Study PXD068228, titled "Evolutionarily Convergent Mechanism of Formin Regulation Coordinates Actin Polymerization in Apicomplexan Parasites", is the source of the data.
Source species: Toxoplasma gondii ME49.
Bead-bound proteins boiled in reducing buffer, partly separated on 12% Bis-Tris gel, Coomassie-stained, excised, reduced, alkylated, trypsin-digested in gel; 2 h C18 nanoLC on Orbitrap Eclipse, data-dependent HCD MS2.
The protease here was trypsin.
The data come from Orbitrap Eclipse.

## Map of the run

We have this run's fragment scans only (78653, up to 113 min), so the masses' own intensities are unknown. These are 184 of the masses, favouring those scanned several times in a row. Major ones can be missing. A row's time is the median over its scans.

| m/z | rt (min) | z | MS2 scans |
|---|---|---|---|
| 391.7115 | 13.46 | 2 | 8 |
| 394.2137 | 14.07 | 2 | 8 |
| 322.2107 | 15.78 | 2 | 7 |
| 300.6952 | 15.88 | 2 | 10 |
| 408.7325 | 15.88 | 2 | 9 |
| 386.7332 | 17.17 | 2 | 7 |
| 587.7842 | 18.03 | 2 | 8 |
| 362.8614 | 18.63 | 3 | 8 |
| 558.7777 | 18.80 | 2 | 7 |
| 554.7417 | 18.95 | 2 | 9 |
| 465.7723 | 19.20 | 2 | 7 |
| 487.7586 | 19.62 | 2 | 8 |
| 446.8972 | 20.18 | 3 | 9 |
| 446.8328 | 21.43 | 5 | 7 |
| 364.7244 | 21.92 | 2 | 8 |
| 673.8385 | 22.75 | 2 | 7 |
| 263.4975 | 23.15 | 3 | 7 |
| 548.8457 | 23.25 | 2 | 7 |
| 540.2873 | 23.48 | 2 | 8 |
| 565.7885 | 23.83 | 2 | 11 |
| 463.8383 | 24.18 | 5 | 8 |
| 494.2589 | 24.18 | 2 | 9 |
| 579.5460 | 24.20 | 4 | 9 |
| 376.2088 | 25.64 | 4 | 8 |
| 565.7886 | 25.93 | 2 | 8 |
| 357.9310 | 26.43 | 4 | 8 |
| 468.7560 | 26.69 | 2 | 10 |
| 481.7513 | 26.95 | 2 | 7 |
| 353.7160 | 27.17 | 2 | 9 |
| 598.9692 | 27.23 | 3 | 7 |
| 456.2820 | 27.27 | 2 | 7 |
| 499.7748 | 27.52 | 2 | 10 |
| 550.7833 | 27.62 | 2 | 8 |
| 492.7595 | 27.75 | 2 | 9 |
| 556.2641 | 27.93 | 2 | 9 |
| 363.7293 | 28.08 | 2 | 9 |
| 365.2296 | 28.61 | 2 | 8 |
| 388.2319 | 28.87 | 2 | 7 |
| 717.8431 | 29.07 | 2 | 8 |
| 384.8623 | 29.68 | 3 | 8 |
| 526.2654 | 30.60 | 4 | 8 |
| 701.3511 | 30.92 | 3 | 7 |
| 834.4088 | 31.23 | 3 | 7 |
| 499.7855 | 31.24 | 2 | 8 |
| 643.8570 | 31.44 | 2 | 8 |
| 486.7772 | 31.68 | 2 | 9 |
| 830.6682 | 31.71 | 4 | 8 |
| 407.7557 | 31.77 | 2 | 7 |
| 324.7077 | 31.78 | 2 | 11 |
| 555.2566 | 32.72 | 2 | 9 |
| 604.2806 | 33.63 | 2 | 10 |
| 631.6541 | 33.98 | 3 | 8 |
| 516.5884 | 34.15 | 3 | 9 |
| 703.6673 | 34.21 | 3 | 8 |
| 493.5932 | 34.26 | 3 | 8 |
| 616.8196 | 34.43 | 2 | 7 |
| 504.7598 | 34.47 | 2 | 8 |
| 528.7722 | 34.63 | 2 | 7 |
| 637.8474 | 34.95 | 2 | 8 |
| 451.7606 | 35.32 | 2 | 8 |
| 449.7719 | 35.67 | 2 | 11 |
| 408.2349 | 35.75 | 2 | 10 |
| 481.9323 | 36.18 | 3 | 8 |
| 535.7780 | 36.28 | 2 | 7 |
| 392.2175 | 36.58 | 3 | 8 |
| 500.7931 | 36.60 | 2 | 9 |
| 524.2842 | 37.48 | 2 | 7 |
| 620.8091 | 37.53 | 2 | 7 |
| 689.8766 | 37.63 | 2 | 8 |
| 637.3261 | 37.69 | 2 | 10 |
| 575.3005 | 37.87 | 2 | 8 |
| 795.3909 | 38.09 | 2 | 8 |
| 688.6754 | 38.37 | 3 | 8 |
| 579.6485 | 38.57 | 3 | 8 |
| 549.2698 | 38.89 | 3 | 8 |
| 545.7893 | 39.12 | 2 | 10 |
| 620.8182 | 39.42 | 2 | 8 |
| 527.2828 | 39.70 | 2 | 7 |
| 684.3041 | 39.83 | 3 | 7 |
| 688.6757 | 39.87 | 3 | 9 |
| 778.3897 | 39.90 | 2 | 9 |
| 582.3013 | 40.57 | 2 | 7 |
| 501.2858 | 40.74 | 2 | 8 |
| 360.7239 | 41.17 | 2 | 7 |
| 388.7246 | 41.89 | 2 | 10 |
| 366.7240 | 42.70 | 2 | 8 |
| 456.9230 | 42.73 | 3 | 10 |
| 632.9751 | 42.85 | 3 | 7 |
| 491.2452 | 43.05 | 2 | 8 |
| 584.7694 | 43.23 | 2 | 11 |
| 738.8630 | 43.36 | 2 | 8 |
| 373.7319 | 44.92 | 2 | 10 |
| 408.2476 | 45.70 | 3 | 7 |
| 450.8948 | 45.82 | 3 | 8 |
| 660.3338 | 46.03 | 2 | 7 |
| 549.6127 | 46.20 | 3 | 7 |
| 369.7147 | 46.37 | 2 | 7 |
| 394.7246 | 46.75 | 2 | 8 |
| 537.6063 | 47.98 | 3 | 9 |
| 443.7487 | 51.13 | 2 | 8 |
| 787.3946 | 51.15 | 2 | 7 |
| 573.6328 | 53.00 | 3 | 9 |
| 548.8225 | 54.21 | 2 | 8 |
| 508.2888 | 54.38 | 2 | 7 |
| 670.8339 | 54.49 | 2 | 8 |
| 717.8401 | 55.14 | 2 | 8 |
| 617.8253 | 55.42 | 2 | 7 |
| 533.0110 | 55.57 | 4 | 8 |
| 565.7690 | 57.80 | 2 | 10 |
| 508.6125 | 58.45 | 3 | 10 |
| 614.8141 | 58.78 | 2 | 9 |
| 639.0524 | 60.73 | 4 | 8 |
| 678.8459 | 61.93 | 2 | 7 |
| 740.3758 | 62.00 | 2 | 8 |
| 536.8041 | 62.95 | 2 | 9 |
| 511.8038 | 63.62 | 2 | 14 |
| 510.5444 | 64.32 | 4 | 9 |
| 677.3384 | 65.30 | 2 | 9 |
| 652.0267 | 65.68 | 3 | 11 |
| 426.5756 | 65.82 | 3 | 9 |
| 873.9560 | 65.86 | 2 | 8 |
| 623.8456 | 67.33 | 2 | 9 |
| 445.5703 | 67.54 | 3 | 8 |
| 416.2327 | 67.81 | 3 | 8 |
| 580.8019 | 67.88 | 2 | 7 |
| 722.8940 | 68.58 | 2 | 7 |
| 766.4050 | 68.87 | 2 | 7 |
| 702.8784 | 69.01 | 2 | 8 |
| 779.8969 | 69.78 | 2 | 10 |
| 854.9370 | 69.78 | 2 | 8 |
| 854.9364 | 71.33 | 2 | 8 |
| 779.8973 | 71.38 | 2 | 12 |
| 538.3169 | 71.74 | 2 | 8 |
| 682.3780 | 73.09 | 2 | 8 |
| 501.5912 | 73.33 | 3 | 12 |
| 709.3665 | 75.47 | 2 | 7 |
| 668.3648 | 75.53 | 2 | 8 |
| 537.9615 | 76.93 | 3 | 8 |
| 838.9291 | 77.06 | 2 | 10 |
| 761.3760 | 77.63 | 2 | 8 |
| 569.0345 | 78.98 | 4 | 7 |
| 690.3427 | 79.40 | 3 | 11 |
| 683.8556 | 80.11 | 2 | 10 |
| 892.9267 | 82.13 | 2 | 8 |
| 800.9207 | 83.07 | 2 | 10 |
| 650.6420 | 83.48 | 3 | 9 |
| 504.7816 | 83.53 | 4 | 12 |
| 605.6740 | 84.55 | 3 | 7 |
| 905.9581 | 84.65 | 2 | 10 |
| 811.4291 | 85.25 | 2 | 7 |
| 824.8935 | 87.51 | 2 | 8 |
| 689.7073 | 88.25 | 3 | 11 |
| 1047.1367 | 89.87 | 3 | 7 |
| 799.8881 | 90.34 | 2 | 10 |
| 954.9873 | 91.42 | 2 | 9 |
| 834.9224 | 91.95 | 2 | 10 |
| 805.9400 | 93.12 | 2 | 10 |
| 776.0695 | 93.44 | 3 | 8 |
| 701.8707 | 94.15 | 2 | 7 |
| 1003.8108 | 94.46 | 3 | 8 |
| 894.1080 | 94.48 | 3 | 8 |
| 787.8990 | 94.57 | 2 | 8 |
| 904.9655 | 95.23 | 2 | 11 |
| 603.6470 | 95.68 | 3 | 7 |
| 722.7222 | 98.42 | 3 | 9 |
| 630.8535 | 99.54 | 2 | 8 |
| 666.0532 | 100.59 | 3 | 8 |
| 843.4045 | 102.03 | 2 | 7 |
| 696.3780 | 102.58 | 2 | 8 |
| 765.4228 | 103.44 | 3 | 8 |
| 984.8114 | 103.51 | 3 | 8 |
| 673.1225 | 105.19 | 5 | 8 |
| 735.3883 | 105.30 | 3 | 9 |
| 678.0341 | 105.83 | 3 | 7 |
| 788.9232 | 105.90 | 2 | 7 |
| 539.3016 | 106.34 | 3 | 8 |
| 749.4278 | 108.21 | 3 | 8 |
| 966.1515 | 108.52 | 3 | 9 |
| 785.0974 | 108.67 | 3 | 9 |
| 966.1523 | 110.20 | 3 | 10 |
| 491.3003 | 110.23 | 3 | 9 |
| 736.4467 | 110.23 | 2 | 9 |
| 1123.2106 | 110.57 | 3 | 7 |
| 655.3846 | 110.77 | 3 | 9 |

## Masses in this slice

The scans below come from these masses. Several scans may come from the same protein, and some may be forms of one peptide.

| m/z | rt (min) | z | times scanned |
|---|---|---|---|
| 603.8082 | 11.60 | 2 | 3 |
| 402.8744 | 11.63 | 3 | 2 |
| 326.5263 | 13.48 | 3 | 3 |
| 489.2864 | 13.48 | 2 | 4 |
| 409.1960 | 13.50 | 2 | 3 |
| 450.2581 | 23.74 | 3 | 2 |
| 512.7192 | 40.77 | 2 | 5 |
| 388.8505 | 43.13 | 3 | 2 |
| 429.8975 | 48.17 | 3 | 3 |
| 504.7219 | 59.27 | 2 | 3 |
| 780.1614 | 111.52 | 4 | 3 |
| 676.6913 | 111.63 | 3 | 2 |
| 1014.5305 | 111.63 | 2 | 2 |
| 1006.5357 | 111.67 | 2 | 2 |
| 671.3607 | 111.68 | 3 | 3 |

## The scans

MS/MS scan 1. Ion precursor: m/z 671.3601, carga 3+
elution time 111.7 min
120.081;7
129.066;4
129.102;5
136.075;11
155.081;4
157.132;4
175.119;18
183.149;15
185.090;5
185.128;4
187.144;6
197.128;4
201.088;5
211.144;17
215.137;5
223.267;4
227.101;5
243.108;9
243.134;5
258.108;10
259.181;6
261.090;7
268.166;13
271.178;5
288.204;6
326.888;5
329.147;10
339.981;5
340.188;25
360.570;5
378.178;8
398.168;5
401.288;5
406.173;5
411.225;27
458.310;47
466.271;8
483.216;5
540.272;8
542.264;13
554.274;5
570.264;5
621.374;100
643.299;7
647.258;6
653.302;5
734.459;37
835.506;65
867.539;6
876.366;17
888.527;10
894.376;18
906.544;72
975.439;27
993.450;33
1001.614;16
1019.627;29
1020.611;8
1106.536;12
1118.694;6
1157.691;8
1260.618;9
Ions assigned: y5 621.374 | y8 906.544 | y7 835.506 | y4 458.310 | y6 734.459 | b12 993.450 | y9 1019.627 | b12-18 975.439 | b11 894.376 | y1 175.119 | b11-18 876.366 | y9-18 1001.614 | b13 1106.536 | Imm-Y 136.075 | y8-18 888.527 | b4 243.108 | b15-18 1260.618 | a5 378.178 | b8-18 647.258 | y10 1118.694 | y2 288.204 | y3 401.288 | b5 406.173 | y2-17 271.178 | IA internal 185.128 | IA-28 internal 157.132 | b2 129.066
Top hit: GAGGYGMAATGVIATLYGLLR 99%

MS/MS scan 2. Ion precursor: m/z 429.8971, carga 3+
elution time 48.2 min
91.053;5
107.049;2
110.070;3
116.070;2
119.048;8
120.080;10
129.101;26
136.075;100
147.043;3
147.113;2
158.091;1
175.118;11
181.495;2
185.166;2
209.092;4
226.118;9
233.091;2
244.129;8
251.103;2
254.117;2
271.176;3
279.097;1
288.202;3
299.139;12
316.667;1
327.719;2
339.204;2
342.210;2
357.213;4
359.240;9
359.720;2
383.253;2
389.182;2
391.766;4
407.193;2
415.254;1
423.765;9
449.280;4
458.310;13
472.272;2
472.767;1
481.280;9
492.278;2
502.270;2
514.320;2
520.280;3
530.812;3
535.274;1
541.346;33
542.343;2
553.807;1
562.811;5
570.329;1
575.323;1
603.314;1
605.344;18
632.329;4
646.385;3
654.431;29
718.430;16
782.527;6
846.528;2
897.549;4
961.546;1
Ions assigned: Imm-Y 136.075 | y5-64 541.346 | y6-64 654.431 | y5 605.344 | y6 718.430 | y4 458.310 | a2 299.139 | y1 175.118 | y8^2 481.280 | y7^2 423.765 | y3 359.240 | DK internal 244.129 | y7-64 782.527 | y9^2 562.811 | y7-64^2 391.766 | DKI internal 357.213 | y8-64 897.549 | y8-64^2 449.280 | y2 288.202 | YDKI internal 520.280 | y9-64^2 530.812 | y2-17 271.176 | y6-64^2 327.719 | YDK internal 407.193 | y7 846.528 | YD-28 internal 251.103 | y6^2 359.720 | y3-17 342.210 | y8-18^2 472.272 | y8 961.546 | y9-18^2 553.807 | y7-17^2 415.254 | YD internal 279.097 | y8-17^2 472.767 | y1-17 158.091
Top hit: YYDKIM(ox)VALR 99%

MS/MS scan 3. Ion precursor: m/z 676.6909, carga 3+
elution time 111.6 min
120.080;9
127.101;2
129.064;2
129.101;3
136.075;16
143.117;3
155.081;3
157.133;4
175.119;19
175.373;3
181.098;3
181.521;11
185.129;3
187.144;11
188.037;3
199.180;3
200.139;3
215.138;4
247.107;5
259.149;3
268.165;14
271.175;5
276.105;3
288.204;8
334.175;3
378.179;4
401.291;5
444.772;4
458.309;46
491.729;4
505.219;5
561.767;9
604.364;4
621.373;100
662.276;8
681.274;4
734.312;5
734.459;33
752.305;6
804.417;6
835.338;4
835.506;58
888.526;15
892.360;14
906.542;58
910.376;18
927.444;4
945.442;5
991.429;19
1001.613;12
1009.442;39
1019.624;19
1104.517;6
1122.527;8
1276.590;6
Against scan 1, this peptide measures about 15.99 Da heavier. Recurring here: scan 1's y2, y3, y4, y5, y6, y7, y8 and y9. Shifted by that mass: that scan's b11 to 910.376, b12 to 1009.442, b13 to 1122.527.
Ions assigned: y5 621.373 | y7 835.506 | y8 906.542 | y4 458.309 | b12 1009.442 | y6 734.459 | b12-18 991.429 | y9 1019.624 | y1 175.119 | b11 910.376 | Imm-Y 136.075 | y8-18 888.526 | b11-18 892.360 | y9-18 1001.613 | TL-28 internal 187.144 | b13 1122.527 | y2 288.204 | b15-18 1276.590 | b13-18 1104.517 | b9 752.305 | y2-17 271.175 | b12-64 945.442 | y3 401.291 | b10-18 835.338 | b8 681.274 | IA-28 internal 157.133 | y8-18^2 444.772 | TL internal 215.138 | IA internal 185.129 | LYG internal 334.175 | b2 129.064
Top hit: GAGGYGM(ox)AATGVIATLYGLLR 99%

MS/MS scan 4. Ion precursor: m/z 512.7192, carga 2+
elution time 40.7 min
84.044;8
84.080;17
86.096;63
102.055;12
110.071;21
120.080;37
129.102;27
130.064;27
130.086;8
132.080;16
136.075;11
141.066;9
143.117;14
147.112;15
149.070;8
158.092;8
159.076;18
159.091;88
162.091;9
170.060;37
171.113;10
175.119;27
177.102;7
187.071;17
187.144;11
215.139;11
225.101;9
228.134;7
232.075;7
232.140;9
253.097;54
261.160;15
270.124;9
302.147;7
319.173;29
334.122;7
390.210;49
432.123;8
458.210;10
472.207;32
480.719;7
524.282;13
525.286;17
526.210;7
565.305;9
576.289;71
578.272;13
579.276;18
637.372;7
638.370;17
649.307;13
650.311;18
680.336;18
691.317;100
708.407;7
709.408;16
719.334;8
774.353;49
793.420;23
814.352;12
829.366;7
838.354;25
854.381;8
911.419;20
Ions assigned: y6 691.317 | Imm-W 159.091 | y5 576.289 | y4 390.210 | y7-64 774.353 | y3 319.173 | y1 175.119 | y7 838.354 | y2 232.140 | b2-64 270.124 | y1-17 158.092 | y3-17 302.147 | prec-64^2 480.719 | b2 334.122
Top hit: WM(ox)DWASGR 99%

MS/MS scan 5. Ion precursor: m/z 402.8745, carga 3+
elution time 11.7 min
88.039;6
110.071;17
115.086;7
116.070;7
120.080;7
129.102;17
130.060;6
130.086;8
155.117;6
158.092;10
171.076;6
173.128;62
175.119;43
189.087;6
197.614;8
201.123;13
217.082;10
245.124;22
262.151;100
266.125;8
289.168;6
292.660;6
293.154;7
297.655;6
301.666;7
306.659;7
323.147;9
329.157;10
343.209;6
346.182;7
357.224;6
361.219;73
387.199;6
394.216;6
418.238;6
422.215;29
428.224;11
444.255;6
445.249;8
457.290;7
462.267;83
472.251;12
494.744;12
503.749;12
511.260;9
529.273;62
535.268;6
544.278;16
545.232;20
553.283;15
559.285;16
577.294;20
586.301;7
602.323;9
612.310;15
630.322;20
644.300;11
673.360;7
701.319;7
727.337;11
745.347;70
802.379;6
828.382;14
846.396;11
Ions assigned: y2 262.151 | y4 462.267 | y3 361.219 | b7 745.347 | a2 173.128 | b5 529.273 | y1 175.119 | y2-17 245.124 | y5 577.294 | b6 630.322 | y5-18 559.285 | y10-18^2 544.278 | b6-18 612.310 | y10^2 553.283 | b8-18 828.382 | b2 201.123 | y9-18^2 494.744 | y9^2 503.749 | b7-18 727.337 | VRGD internal 428.224 | b8 846.396 | DT internal 217.082 | RGD internal 329.157 | y1-17 158.092 | b5-18 511.260 | a6 602.323 | b6-18^2 306.659 | DT-28 internal 189.087 | Imm-D 88.039 | y4-18 444.255 | b3 357.224 | y3-18 343.209
Top hit: TVRGDTDTVSR 99%

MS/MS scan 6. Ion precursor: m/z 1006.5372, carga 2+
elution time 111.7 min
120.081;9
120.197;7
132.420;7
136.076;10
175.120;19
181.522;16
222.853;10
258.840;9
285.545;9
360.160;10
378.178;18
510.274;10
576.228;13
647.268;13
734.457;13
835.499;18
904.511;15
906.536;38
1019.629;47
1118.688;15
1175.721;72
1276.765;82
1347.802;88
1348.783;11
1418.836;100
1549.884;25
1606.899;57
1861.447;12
The same neutral mass as scan 1, in a different charge state and at about the same time. Recurring here: scan 1's y1, y6, y7, y8, y9 and y10.
Ions assigned: y14 1418.836 | y13 1347.802 | y12 1276.765 | y11 1175.721 | y16 1606.899 | y9 1019.629 | y8 906.536 | y15 1549.884 | y1 175.120 | y7 835.499 | y10 1118.688 | y6 734.457 | b8-18 647.268 | b7-18 576.228 | Imm-Y 136.076
Top hit: GAGGYGMAATGVIATLYGLLR 99%

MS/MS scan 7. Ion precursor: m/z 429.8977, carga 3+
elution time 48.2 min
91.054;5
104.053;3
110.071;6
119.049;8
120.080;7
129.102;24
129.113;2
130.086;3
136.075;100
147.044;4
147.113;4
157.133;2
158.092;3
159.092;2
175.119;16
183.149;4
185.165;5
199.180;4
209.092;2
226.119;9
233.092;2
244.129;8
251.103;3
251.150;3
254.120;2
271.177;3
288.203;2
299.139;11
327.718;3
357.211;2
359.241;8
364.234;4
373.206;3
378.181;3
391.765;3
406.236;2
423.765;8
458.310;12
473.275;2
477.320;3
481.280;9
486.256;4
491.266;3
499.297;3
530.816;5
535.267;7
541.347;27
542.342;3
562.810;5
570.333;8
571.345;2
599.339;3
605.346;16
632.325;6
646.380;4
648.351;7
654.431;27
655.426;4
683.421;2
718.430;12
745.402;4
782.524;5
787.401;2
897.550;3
Same precursor as scan 2 and at about the same time. The peaks in common include scan 2's y2, y3, y4, y5, y6, y7^2, y8^2 and y9^2.
Ions assigned: Imm-Y 136.075 | y5-64 541.347 | y6-64 654.431 | y5 605.346 | y1 175.119 | y4 458.310 | y6 718.430 | a2 299.139 | y8^2 481.280 | y7^2 423.765 | y3 359.241 | DK internal 244.129 | y9^2 562.810 | y9-64^2 530.816 | y7-64 782.524 | y8-64 897.550 | y7-64^2 391.765 | y2-17 271.177 | Imm-M 104.053 | y1-17 158.092 | y2 288.203 | Imm-R 129.113
Top hit: YYDKIM(ox)VALR 99%

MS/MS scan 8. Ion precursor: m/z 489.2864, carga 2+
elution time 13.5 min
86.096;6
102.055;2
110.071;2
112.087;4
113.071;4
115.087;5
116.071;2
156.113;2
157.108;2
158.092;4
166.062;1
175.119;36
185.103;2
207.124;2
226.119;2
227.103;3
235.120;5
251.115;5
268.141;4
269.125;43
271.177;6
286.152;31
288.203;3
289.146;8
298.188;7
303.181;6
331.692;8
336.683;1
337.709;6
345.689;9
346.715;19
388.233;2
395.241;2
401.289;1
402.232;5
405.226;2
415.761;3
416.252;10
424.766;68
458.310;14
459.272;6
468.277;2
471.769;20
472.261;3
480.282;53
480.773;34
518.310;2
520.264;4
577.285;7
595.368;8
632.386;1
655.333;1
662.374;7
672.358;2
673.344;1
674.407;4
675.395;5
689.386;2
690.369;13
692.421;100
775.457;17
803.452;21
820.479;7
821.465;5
Ions assigned: y6 692.421 | y7^2 424.766 | prec-18^2 480.282 | b2-17 269.125 | y1 175.119 | prec-17^2 480.773 | b2 286.152 | b7 803.452 | y6^2 346.715 | a7 775.457 | y4 458.310 | b6 690.369 | y7-17^2 416.252 | b6^2 345.689 | y5 595.368 | b5^2 289.146 | b5 577.285 | y5^2 298.188 | a6 662.374 | y2-17 271.177 | Imm-L/I 86.096 | PH internal 235.120 | b7^2 402.232 | y6-17 675.395 | b2-18 268.141 | b4 520.264 | Imm-R-17 112.087 | y1-17 158.092 | y2 288.203 | PHGI internal 405.226 | PH-28 internal 207.124 | y1-18 157.108 | PHGIL internal 518.310 | Imm-H 110.071 | a1 102.055 | b6-18 672.358 | b6-18^2 336.683 | b6-17 673.344 | y3 401.289
Top hit: ERPHGILR 99%

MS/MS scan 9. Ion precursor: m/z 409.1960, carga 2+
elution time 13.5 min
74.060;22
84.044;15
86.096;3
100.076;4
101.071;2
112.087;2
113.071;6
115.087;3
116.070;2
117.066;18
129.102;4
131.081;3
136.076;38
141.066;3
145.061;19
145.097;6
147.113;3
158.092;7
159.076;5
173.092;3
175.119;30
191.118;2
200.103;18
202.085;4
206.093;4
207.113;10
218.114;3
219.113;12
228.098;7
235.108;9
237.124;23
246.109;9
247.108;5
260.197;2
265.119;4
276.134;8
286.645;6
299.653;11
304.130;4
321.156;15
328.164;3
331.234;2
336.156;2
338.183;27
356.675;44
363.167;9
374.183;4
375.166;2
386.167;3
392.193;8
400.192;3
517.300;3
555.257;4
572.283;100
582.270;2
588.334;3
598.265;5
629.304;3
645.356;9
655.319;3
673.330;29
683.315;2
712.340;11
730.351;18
Ions assigned: y4 572.283 | y6-18^2 356.675 | Imm-Y 136.076 | y1 175.119 | y5 673.330 | y2 338.183 | TY-28 internal 237.124 | Imm-T 74.060 | b2 145.061 | y6 730.351 | a2 117.066 | y2-17 321.156 | y6-18 712.340 | YA-28 internal 207.113 | YA internal 235.108 | b3 246.109 | y3-17 392.193 | y1-17 158.092 | b3-18 228.098 | y4^2 286.645 | TY-18 internal 247.108 | GT internal 159.076 | y4-17 555.257 | TY internal 265.119 | GT-28 internal 131.081 | a3 218.114 | prec-18^2 400.192 | y5-18 655.319 | y5-18^2 328.164 | GT-18 internal 141.066 | TYA internal 336.156 | Imm-R-17 112.087
Top hit: SGTYAYR 95%

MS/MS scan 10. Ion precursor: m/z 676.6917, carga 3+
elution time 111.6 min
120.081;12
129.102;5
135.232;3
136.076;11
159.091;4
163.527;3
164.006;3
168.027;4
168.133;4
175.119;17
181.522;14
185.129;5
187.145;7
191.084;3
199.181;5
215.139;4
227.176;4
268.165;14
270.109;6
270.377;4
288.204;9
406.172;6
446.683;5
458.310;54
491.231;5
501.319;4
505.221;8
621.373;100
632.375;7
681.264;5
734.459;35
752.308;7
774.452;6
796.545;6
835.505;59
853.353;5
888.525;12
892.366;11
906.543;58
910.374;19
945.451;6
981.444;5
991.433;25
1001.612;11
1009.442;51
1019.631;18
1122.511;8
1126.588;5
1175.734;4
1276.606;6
The same precursor as scan 3 and at about the same time. The peaks in common include scan 3's y1, y2, y4, y5, y6, y7, y8 and y9.
Ions assigned: y5 621.373 | y7 835.505 | y8 906.543 | y4 458.310 | b12 1009.442 | y6 734.459 | b12-18 991.433 | b11 910.374 | y9 1019.631 | y1 175.119 | y8-18 888.525 | y9-18 1001.612 | b11-18 892.366 | Imm-Y 136.076 | y2 288.204 | TL-28 internal 187.145 | b9 752.308 | b15-18 1276.606 | b5 406.172 | a12 981.444 | b8 681.264 | IA internal 185.129 | b10 853.353 | LL-28 internal 199.181 | LL internal 227.176 | TL internal 215.139
Top hit: GAGGYGM(ox)AATGVIATLYGLLR 99%

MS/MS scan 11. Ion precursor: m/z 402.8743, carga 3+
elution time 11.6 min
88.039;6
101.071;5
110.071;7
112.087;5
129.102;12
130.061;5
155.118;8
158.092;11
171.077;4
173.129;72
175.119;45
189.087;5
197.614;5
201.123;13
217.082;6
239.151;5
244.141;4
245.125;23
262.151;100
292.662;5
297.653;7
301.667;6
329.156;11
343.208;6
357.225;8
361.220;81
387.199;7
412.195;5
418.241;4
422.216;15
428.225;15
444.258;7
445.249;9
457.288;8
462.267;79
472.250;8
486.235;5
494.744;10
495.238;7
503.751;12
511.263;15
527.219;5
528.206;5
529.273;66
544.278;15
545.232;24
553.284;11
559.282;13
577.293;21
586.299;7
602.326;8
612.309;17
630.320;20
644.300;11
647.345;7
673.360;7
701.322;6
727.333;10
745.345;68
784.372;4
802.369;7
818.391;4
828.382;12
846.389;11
Same precursor as scan 5 and at about the same time. The peaks in common include that scan's b8, y1, y2, y3, y4, y5, y9^2 and y10^2.
Ions assigned: y2 262.151 | y3 361.220 | y4 462.267 | a2 173.129 | b7 745.345 | b5 529.273 | y1 175.119 | y2-17 245.125 | y5 577.293 | b6 630.320 | b6-18 612.309 | VRGD internal 428.225 | y10-18^2 544.278 | b5-18 511.263 | y5-18 559.282 | b2 201.123 | b8-18 828.382 | y9^2 503.751 | y1-17 158.092 | RGD internal 329.156 | y10^2 553.284 | b8 846.389 | y9-18^2 494.744 | b7-18 727.333 | a6 602.326 | b3 357.225 | y4-18 444.258 | y9-17^2 495.238 | DT internal 217.082 | y3-18 343.208 | Imm-D 88.039 | Imm-R-17 112.087 | DT-28 internal 189.087 | y2-18 244.141
Top hit: TVRGDTDTVSR 99%

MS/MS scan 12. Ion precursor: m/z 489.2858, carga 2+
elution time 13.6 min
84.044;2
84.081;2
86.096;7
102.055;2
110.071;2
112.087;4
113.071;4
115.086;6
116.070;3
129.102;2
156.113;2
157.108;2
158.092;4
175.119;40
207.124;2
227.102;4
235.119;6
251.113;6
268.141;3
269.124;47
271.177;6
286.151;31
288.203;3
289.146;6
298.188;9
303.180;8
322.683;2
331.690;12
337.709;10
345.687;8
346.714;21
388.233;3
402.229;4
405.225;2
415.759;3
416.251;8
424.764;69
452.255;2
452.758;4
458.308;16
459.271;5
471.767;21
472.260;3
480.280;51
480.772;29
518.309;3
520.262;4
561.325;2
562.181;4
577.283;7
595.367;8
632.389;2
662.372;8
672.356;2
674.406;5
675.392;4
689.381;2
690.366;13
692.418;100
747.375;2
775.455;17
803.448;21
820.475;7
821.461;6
Same precursor as scan 8 and at about the same time. Recurring here: that scan's y1, y2, y4, y5, y5^2, y6, y6^2 and y7^2.
Ions assigned: y6 692.418 | y7^2 424.764 | prec-18^2 480.280 | b2-17 269.124 | y1 175.119 | b2 286.151 | prec-17^2 480.772 | b7 803.448 | y6^2 346.714 | a7 775.455 | y4 458.308 | b6 690.366 | y5^2 298.188 | b6^2 345.687 | y5 595.367 | y7-17^2 416.251 | a6 662.372 | b5 577.283 | Imm-L/I 86.096 | y2-17 271.177 | b5^2 289.146 | PH internal 235.119 | Imm-R-17 112.087 | y6-17 675.392 | b4 520.262 | y1-17 158.092 | b7^2 402.229 | b2-18 268.141 | PHGIL internal 518.309 | y2 288.203 | y1-18 157.108 | Imm-E-18 84.044 | PH-28 internal 207.124 | PHGI internal 405.225 | a1 102.055 | Imm-H 110.071 | b6-18 672.356
Top hit: ERPHGILR 99%

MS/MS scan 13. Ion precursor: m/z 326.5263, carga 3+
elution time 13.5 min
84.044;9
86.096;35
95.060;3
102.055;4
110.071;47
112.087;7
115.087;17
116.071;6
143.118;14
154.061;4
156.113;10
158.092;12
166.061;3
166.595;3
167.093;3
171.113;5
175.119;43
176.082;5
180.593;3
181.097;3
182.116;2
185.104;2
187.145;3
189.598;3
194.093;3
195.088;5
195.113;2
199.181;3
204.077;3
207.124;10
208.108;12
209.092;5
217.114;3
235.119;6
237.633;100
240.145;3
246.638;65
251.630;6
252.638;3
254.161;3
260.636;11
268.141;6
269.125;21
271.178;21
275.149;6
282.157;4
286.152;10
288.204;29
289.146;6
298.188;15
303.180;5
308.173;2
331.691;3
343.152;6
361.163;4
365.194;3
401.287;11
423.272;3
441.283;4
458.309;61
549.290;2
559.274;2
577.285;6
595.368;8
The same neutral mass as scan 12, in a different charge state and at about the same time. Shared peaks include scan 12's b2, b5, b5^2, y1, y2, y4, y5 and y5^2.
Ions assigned: y4 458.309 | Imm-H 110.071 | y1 175.119 | Imm-L/I 86.096 | y2 288.204 | b2-17 269.125 | y2-17 271.178 | y5^2 298.188 | GI-28 internal 143.118 | y1-17 158.092 | y3 401.287 | b4^2 260.636 | b2 286.152 | PH-28 internal 207.124 | Imm-E-18 84.044 | y5 595.368 | Imm-R-17 112.087 | b2-18 268.141 | PH internal 235.119 | b5 577.285 | b5^2 289.146 | b4-18^2 251.630 | GI internal 171.113 | HG internal 195.088 | a1 102.055 | y4-17 441.283 | RP internal 254.161 | HG-28 internal 167.093 | b3-18 365.194 | HGI internal 308.173 | b5-18 559.274 | a5 549.290
Top hit: ERPHGILR 99%

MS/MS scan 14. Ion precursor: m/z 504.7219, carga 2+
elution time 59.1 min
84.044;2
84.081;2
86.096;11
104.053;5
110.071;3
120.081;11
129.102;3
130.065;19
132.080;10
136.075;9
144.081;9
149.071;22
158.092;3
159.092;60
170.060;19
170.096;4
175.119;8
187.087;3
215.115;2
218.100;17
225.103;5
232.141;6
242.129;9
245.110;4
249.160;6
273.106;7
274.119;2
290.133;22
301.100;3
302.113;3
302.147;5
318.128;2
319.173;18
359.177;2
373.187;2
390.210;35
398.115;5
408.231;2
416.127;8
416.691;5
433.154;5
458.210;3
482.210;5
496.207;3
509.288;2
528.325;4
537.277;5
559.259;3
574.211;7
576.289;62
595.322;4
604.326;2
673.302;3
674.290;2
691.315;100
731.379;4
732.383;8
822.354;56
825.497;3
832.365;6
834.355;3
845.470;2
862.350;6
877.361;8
Against scan 4, this peptide measures about 15.99 Da lighter. Recurring here: scan 4's y1, y2, y3, y4, y5 and y6. Shifted by that mass: that scan's b2 to 318.128, y7 to 822.354.
Ions assigned: y6 691.315 | y5 576.289 | Imm-W 159.092 | y7 822.354 | y4 390.210 | a2 290.133 | y3 319.173 | y1 175.119 | y2 232.141 | y3-17 302.147 | Imm-M 104.053 | b3 433.154 | DW internal 302.113 | prec-17^2 496.207 | y1-17 158.092 | y5-17 559.259 | y6-18 673.302 | y4-17 373.187 | DW-28 internal 274.119 | y6-17 674.290 | b2 318.128 | y2-17 215.115
Top hit: WMDWASGR 99%

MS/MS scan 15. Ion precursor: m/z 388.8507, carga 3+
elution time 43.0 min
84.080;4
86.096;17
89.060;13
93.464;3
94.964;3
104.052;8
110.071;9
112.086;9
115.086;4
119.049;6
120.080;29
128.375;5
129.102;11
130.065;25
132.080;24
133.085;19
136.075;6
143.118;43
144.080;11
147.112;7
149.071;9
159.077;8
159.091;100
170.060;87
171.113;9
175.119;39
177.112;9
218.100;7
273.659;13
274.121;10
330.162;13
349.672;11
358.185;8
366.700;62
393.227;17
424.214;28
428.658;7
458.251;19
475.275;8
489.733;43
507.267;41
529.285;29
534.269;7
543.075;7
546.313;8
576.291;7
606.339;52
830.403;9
Against scan 14, this peptide measures about 156.10 Da heavier. Shared peaks include scan 14's y1. Moved by the same mass: that scan's y3 to 475.275 (y4 here), y4 to 546.313 (y5 here).
Ions assigned: Imm-W 159.091 | y6^2 366.700 | y8^2 489.733 | y1 175.119 | y5-17 529.285 | y7^2 424.214 | y4-17 458.251 | y5^2 273.659 | Imm-R-17 112.086 | y5 546.313 | y4 475.275 | Imm-M 104.052 | AS internal 159.077 | y6-17^2 358.185
Top hit: WMDWASGRR 99%

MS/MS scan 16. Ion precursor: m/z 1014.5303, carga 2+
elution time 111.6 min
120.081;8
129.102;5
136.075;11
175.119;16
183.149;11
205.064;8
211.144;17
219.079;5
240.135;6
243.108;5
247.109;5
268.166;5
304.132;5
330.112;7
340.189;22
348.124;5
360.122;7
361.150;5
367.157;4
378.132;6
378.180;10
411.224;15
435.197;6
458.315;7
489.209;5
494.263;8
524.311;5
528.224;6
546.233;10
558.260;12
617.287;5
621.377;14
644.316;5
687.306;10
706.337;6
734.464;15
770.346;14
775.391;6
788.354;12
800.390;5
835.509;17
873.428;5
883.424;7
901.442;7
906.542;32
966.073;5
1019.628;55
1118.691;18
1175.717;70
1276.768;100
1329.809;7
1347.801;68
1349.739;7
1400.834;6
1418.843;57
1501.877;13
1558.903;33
The same neutral mass as scan 3, in a different charge state and at about the same time. The peaks in common include scan 3's y1, y4, y5, y6, y7, y8 and y9.
Ions assigned: y12 1276.768 | y11 1175.717 | y13 1347.801 | y14 1418.843 | y9 1019.628 | y16-64 1558.903 | y8 906.542 | y10 1118.691 | y7 835.509 | y1 175.119 | y6 734.464 | y5 621.377 | y15-64 1501.877 | Imm-Y 136.075 | b7-64 546.233 | GM(ox) internal 205.064 | y13-18 1329.809 | y4 458.315 | y14-18 1400.834 | b4 243.108 | M(ox)A internal 219.079
Top hit: GAGGYGM(ox)AATGVIATLYGLLR 99%

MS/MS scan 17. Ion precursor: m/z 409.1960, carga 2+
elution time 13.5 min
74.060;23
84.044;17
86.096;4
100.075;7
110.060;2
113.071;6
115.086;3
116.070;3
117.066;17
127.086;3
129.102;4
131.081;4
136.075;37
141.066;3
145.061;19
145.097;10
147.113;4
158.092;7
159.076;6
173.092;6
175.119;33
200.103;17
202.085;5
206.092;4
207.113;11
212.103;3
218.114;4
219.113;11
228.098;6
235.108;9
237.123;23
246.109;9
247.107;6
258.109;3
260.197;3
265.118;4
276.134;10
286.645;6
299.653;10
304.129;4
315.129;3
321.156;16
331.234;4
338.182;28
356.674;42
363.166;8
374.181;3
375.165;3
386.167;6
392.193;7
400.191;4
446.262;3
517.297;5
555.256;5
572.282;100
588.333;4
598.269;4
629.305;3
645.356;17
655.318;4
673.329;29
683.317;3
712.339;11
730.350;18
Same precursor as scan 9 and at about the same time. Shared peaks include scan 9's b2, b3, y1, y2, y4, y4^2, y5 and y6.
Ions assigned: y4 572.282 | y6-18^2 356.674 | Imm-Y 136.075 | y1 175.119 | y5 673.329 | y2 338.182 | TY-28 internal 237.123 | Imm-T 74.060 | b2 145.061 | y6 730.350 | a2 117.066 | y2-17 321.156 | YA-28 internal 207.113 | y6-18 712.339 | b3 246.109 | YA internal 235.108 | y3-17 392.193 | y1-17 158.092 | b3-18 228.098 | y4^2 286.645 | GT internal 159.076 | TY-18 internal 247.107 | y4-17 555.256 | GT-28 internal 131.081 | y5-18 655.318 | prec-18^2 400.191 | TY internal 265.118 | a3 218.114 | GT-18 internal 141.066
Top hit: SGTYAYR 95%

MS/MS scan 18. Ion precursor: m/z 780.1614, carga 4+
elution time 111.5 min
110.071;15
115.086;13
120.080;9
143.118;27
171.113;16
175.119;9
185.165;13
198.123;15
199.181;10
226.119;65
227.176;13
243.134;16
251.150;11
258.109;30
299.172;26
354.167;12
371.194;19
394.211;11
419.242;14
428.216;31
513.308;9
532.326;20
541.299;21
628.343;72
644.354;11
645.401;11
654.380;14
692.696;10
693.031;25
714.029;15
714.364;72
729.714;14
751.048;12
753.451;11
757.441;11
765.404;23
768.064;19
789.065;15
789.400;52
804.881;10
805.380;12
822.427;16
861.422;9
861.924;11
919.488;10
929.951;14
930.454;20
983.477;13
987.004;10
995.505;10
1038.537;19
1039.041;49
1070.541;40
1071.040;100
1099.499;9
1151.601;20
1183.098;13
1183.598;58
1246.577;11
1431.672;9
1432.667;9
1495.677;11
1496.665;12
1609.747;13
Ions assigned: y18^2 M+1 1071.040 | y5 628.343 | y18^2 1070.541 | b4 428.216 | a2 143.118 | b3 299.172 | y6 765.404 | b5 541.299 | PALHL internal 532.326 | y15^2 M+1 930.454 | IQE internal 371.194 | y18-64^2 1038.537 | b2 171.113 | Imm-H 110.071 | y20^3 789.065 | y18^3 714.029 | b6 654.380 | PALH internal 419.242 | y15^2 929.951 | y20^2 1183.098 | y8 983.477 | y13^2 M+1 805.380 | y14^2 M+1 861.924 | PQPA internal 394.211 | y12 1495.677 | PQPALH internal 644.354 | b7 753.451 | y13^2 804.881 | y12-64 M+1 1432.667 | y1 175.119 | y14^2 861.422 | y12-64 1431.672 | a5 513.308 | Imm-F 120.080
Top hit: GIQELLVPQPALHLLSYFDAM(ox)HPENLR 99%

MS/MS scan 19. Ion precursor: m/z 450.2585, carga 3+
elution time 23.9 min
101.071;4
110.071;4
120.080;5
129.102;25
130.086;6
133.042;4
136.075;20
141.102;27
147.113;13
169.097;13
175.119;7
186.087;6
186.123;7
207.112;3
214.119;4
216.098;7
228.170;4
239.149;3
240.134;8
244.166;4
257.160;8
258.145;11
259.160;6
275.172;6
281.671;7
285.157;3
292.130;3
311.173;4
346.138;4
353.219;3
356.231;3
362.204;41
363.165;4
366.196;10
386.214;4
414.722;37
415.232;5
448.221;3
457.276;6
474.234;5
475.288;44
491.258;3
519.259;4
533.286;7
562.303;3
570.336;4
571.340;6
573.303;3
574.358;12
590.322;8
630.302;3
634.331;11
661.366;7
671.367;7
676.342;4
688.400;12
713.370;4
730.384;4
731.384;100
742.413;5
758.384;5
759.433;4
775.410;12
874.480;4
Ions assigned: y4 475.288 | y3 362.204 | y1-18 129.102 | Imm-Y 136.075 | y1 147.113 | y5 574.358 | b7 775.410 | y6 688.400 | y2-17 258.145 | y2-18 257.160 | b6 661.366 | y6-17 671.367 | y2 275.172 | y4-18 457.276 | y1-17 130.086 | y7-17 742.413 | b7-17 758.384 | b2 228.170 | b8 874.480 | QYA internal 363.165 | y7 759.433 | Imm-Q 101.071 | KQYA internal 491.258 | ANV internal 285.157 | b5-17 573.303 | b3 356.231
Top hit: VKQYAANVLSQK 99%

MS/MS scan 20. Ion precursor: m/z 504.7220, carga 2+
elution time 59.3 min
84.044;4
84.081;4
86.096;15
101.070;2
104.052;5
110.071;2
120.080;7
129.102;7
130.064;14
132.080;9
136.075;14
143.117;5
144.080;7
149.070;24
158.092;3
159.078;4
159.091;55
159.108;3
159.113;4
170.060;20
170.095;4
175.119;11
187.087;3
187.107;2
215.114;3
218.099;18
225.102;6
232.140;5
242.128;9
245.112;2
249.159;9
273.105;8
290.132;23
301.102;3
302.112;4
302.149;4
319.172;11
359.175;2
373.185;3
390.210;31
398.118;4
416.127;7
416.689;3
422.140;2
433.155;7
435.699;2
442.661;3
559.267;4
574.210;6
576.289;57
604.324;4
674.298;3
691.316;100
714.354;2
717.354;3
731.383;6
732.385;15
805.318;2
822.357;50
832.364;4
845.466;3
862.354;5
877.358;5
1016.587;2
The same precursor as scan 14 and at about the same time. The peaks in common include scan 14's b3, y1, y2, y3, y4, y5, y6 and y7.
Ions assigned: y6 691.316 | y5 576.289 | Imm-W 159.091 | y7 822.357 | y4 390.210 | a2 290.132 | y3 319.172 | y1 175.119 | b3 433.155 | y2 232.140 | Imm-M 104.052 | DW internal 302.112 | y5-17 559.267 | y3-17 302.149 | AS internal 159.078 | y4-17 373.185 | y2-17 215.114 | y1-17 158.092
Top hit: WMDWASGR 99%

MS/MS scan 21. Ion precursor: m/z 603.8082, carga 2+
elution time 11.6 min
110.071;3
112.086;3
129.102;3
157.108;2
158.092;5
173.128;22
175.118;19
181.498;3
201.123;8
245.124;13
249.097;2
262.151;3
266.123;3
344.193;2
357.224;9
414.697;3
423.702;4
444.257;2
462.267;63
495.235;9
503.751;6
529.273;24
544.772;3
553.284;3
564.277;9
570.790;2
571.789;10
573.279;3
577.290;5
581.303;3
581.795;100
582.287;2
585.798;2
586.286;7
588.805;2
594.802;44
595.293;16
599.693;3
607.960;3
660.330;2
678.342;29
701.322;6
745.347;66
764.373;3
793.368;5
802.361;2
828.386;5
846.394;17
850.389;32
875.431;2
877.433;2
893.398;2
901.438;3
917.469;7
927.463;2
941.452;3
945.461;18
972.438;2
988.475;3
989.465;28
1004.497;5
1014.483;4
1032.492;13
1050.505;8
The same neutral mass as scan 5, at another charge and at about the same time. Recurring here: scan 5's b7, b8, y1, y2, y4, y5, y9^2 and y10^2.
Ions assigned: b7 745.347 | y4 462.267 | prec-18^2 594.802 | y8 850.389 | y6 678.342 | y9-17 989.465 | b5 529.273 | a2 173.128 | y1 175.118 | b9 945.461 | b8 846.394 | prec-17^2 595.293 | y2-17 245.124 | b10 1032.492 | b3 357.224 | y9-17^2 495.235 | b2 201.123 | a9 917.469 | y9^2 503.751 | y1-17 158.092 | a10 1004.497 | b8-18 828.386 | y5 577.290 | y7 793.368 | b8^2 423.702 | b10-18 1014.483 | y10^2 553.284 | y2 262.151 | y9-18 988.475 | b8-18^2 414.697 | y10-17^2 544.772 | Imm-R-17 112.086 | y3-17 344.193 | y4-18 444.257 | y1-18 157.108 | y6-18 660.330
Top hit: TVRGDTDTVSR 99%

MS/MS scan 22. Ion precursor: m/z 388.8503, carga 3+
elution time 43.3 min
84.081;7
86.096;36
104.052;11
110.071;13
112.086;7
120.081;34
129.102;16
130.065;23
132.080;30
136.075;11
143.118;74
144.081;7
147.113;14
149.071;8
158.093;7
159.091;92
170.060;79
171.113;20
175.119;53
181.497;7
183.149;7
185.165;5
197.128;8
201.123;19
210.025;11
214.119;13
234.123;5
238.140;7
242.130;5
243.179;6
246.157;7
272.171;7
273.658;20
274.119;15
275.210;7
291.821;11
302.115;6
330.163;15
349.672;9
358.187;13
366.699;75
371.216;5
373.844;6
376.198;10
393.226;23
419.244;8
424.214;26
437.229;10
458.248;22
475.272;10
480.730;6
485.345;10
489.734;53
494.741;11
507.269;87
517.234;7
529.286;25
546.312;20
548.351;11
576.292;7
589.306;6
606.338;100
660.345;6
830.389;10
Same precursor as scan 15 and at about the same time. Shared peaks include scan 15's y1, y4, y5, y5^2, y6^2, y7^2 and y8^2.
Ions assigned: Imm-W 159.091 | y6^2 366.699 | y8^2 489.734 | y1 175.119 | y7^2 424.214 | y5-17 529.286 | y4-17 458.248 | y5^2 273.658 | y5 546.312 | y6-17^2 358.187 | Imm-M 104.052 | y4 475.272 | y7-17 830.389 | Imm-R-17 112.086 | y4^2 238.140 | y1-17 158.093 | y8-18^2 480.730 | y3-17 371.216
Top hit: WMDWASGRR 99%

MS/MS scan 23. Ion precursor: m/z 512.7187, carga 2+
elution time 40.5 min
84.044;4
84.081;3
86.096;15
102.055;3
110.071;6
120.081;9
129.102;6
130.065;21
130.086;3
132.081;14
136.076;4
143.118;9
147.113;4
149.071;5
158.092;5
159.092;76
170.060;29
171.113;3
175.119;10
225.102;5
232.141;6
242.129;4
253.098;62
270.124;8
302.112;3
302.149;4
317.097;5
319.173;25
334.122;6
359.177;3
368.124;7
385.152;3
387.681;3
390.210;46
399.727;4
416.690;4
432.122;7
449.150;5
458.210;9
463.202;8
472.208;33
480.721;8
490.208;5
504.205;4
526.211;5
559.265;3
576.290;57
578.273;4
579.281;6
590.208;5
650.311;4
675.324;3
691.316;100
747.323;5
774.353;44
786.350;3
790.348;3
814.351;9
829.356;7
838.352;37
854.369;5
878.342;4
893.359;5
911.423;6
The same precursor as scan 4 and at about the same time. Shared peaks include scan 4's b2, y1, y2, y3, y4, y5, y6 and y7.
Ions assigned: y6 691.316 | Imm-W 159.092 | y5 576.290 | y4 390.210 | y7-64 774.353 | y7 838.352 | y3 319.173 | y1 175.119 | prec-64^2 480.721 | b2-64 270.124 | y2 232.141 | b2 334.122 | y1-17 158.092 | b3 449.150 | y3-17 302.149 | prec-17^2 504.205 | b3-64 385.152 | DW internal 302.112 | y5-17 559.265
Top hit: WM(ox)DWASGR 99%

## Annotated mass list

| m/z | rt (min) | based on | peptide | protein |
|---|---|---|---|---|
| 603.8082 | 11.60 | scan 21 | TVRGDTDTVSR | Transmembrane protein (S8F787) |
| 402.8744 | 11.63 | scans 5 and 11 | TVRGDTDTVSR | Transmembrane protein (S8F787) |
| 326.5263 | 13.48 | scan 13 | ERPHGILR | Transmembrane protein (S8F787) |
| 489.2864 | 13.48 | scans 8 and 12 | ERPHGILR | Transmembrane protein (S8F787) |
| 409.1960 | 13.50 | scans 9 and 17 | SGTYAYR | Transmembrane protein (S8F787) |
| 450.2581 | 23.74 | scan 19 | VKQYAANVLSQK | Transmembrane protein (S8F787) |
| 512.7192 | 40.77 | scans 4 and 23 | WM(ox)DWASGR | Transmembrane protein (S8F787) |
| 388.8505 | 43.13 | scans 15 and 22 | WMDWASGRR | Transmembrane protein (S8F787) |
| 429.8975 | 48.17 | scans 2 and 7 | YYDKIM(ox)VALR | Transmembrane protein (S8F787) |
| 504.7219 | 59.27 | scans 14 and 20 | WMDWASGR | Transmembrane protein (S8F787) |
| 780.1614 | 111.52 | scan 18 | GIQELLVPQPALHLLSYFDAM(ox)HPENLR | Transmembrane protein (S8F787) |
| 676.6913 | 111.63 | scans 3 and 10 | GAGGYGM(ox)AATGVIATLYGLLR | Transmembrane protein (S8F787) |
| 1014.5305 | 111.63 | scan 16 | GAGGYGM(ox)AATGVIATLYGLLR | Transmembrane protein (S8F787) |
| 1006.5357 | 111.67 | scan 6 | GAGGYGMAATGVIATLYGLLR | Transmembrane protein (S8F787) |
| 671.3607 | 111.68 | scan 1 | GAGGYGMAATGVIATLYGLLR | Transmembrane protein (S8F787) |

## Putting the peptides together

- Scans 1, 2, 3, 4, 5, 6, 7, 8, 9, 10, 11, 12, 13, 14, 15, 16, 17, 18, 19, 20, 21, 22 and 23: 9 peptides of Transmembrane protein (TGME49_258870, S8F787). These scans cover residues 747-754, 765-774, 791-817, 822-841, 851-878 and 889-900 of its 916 residues.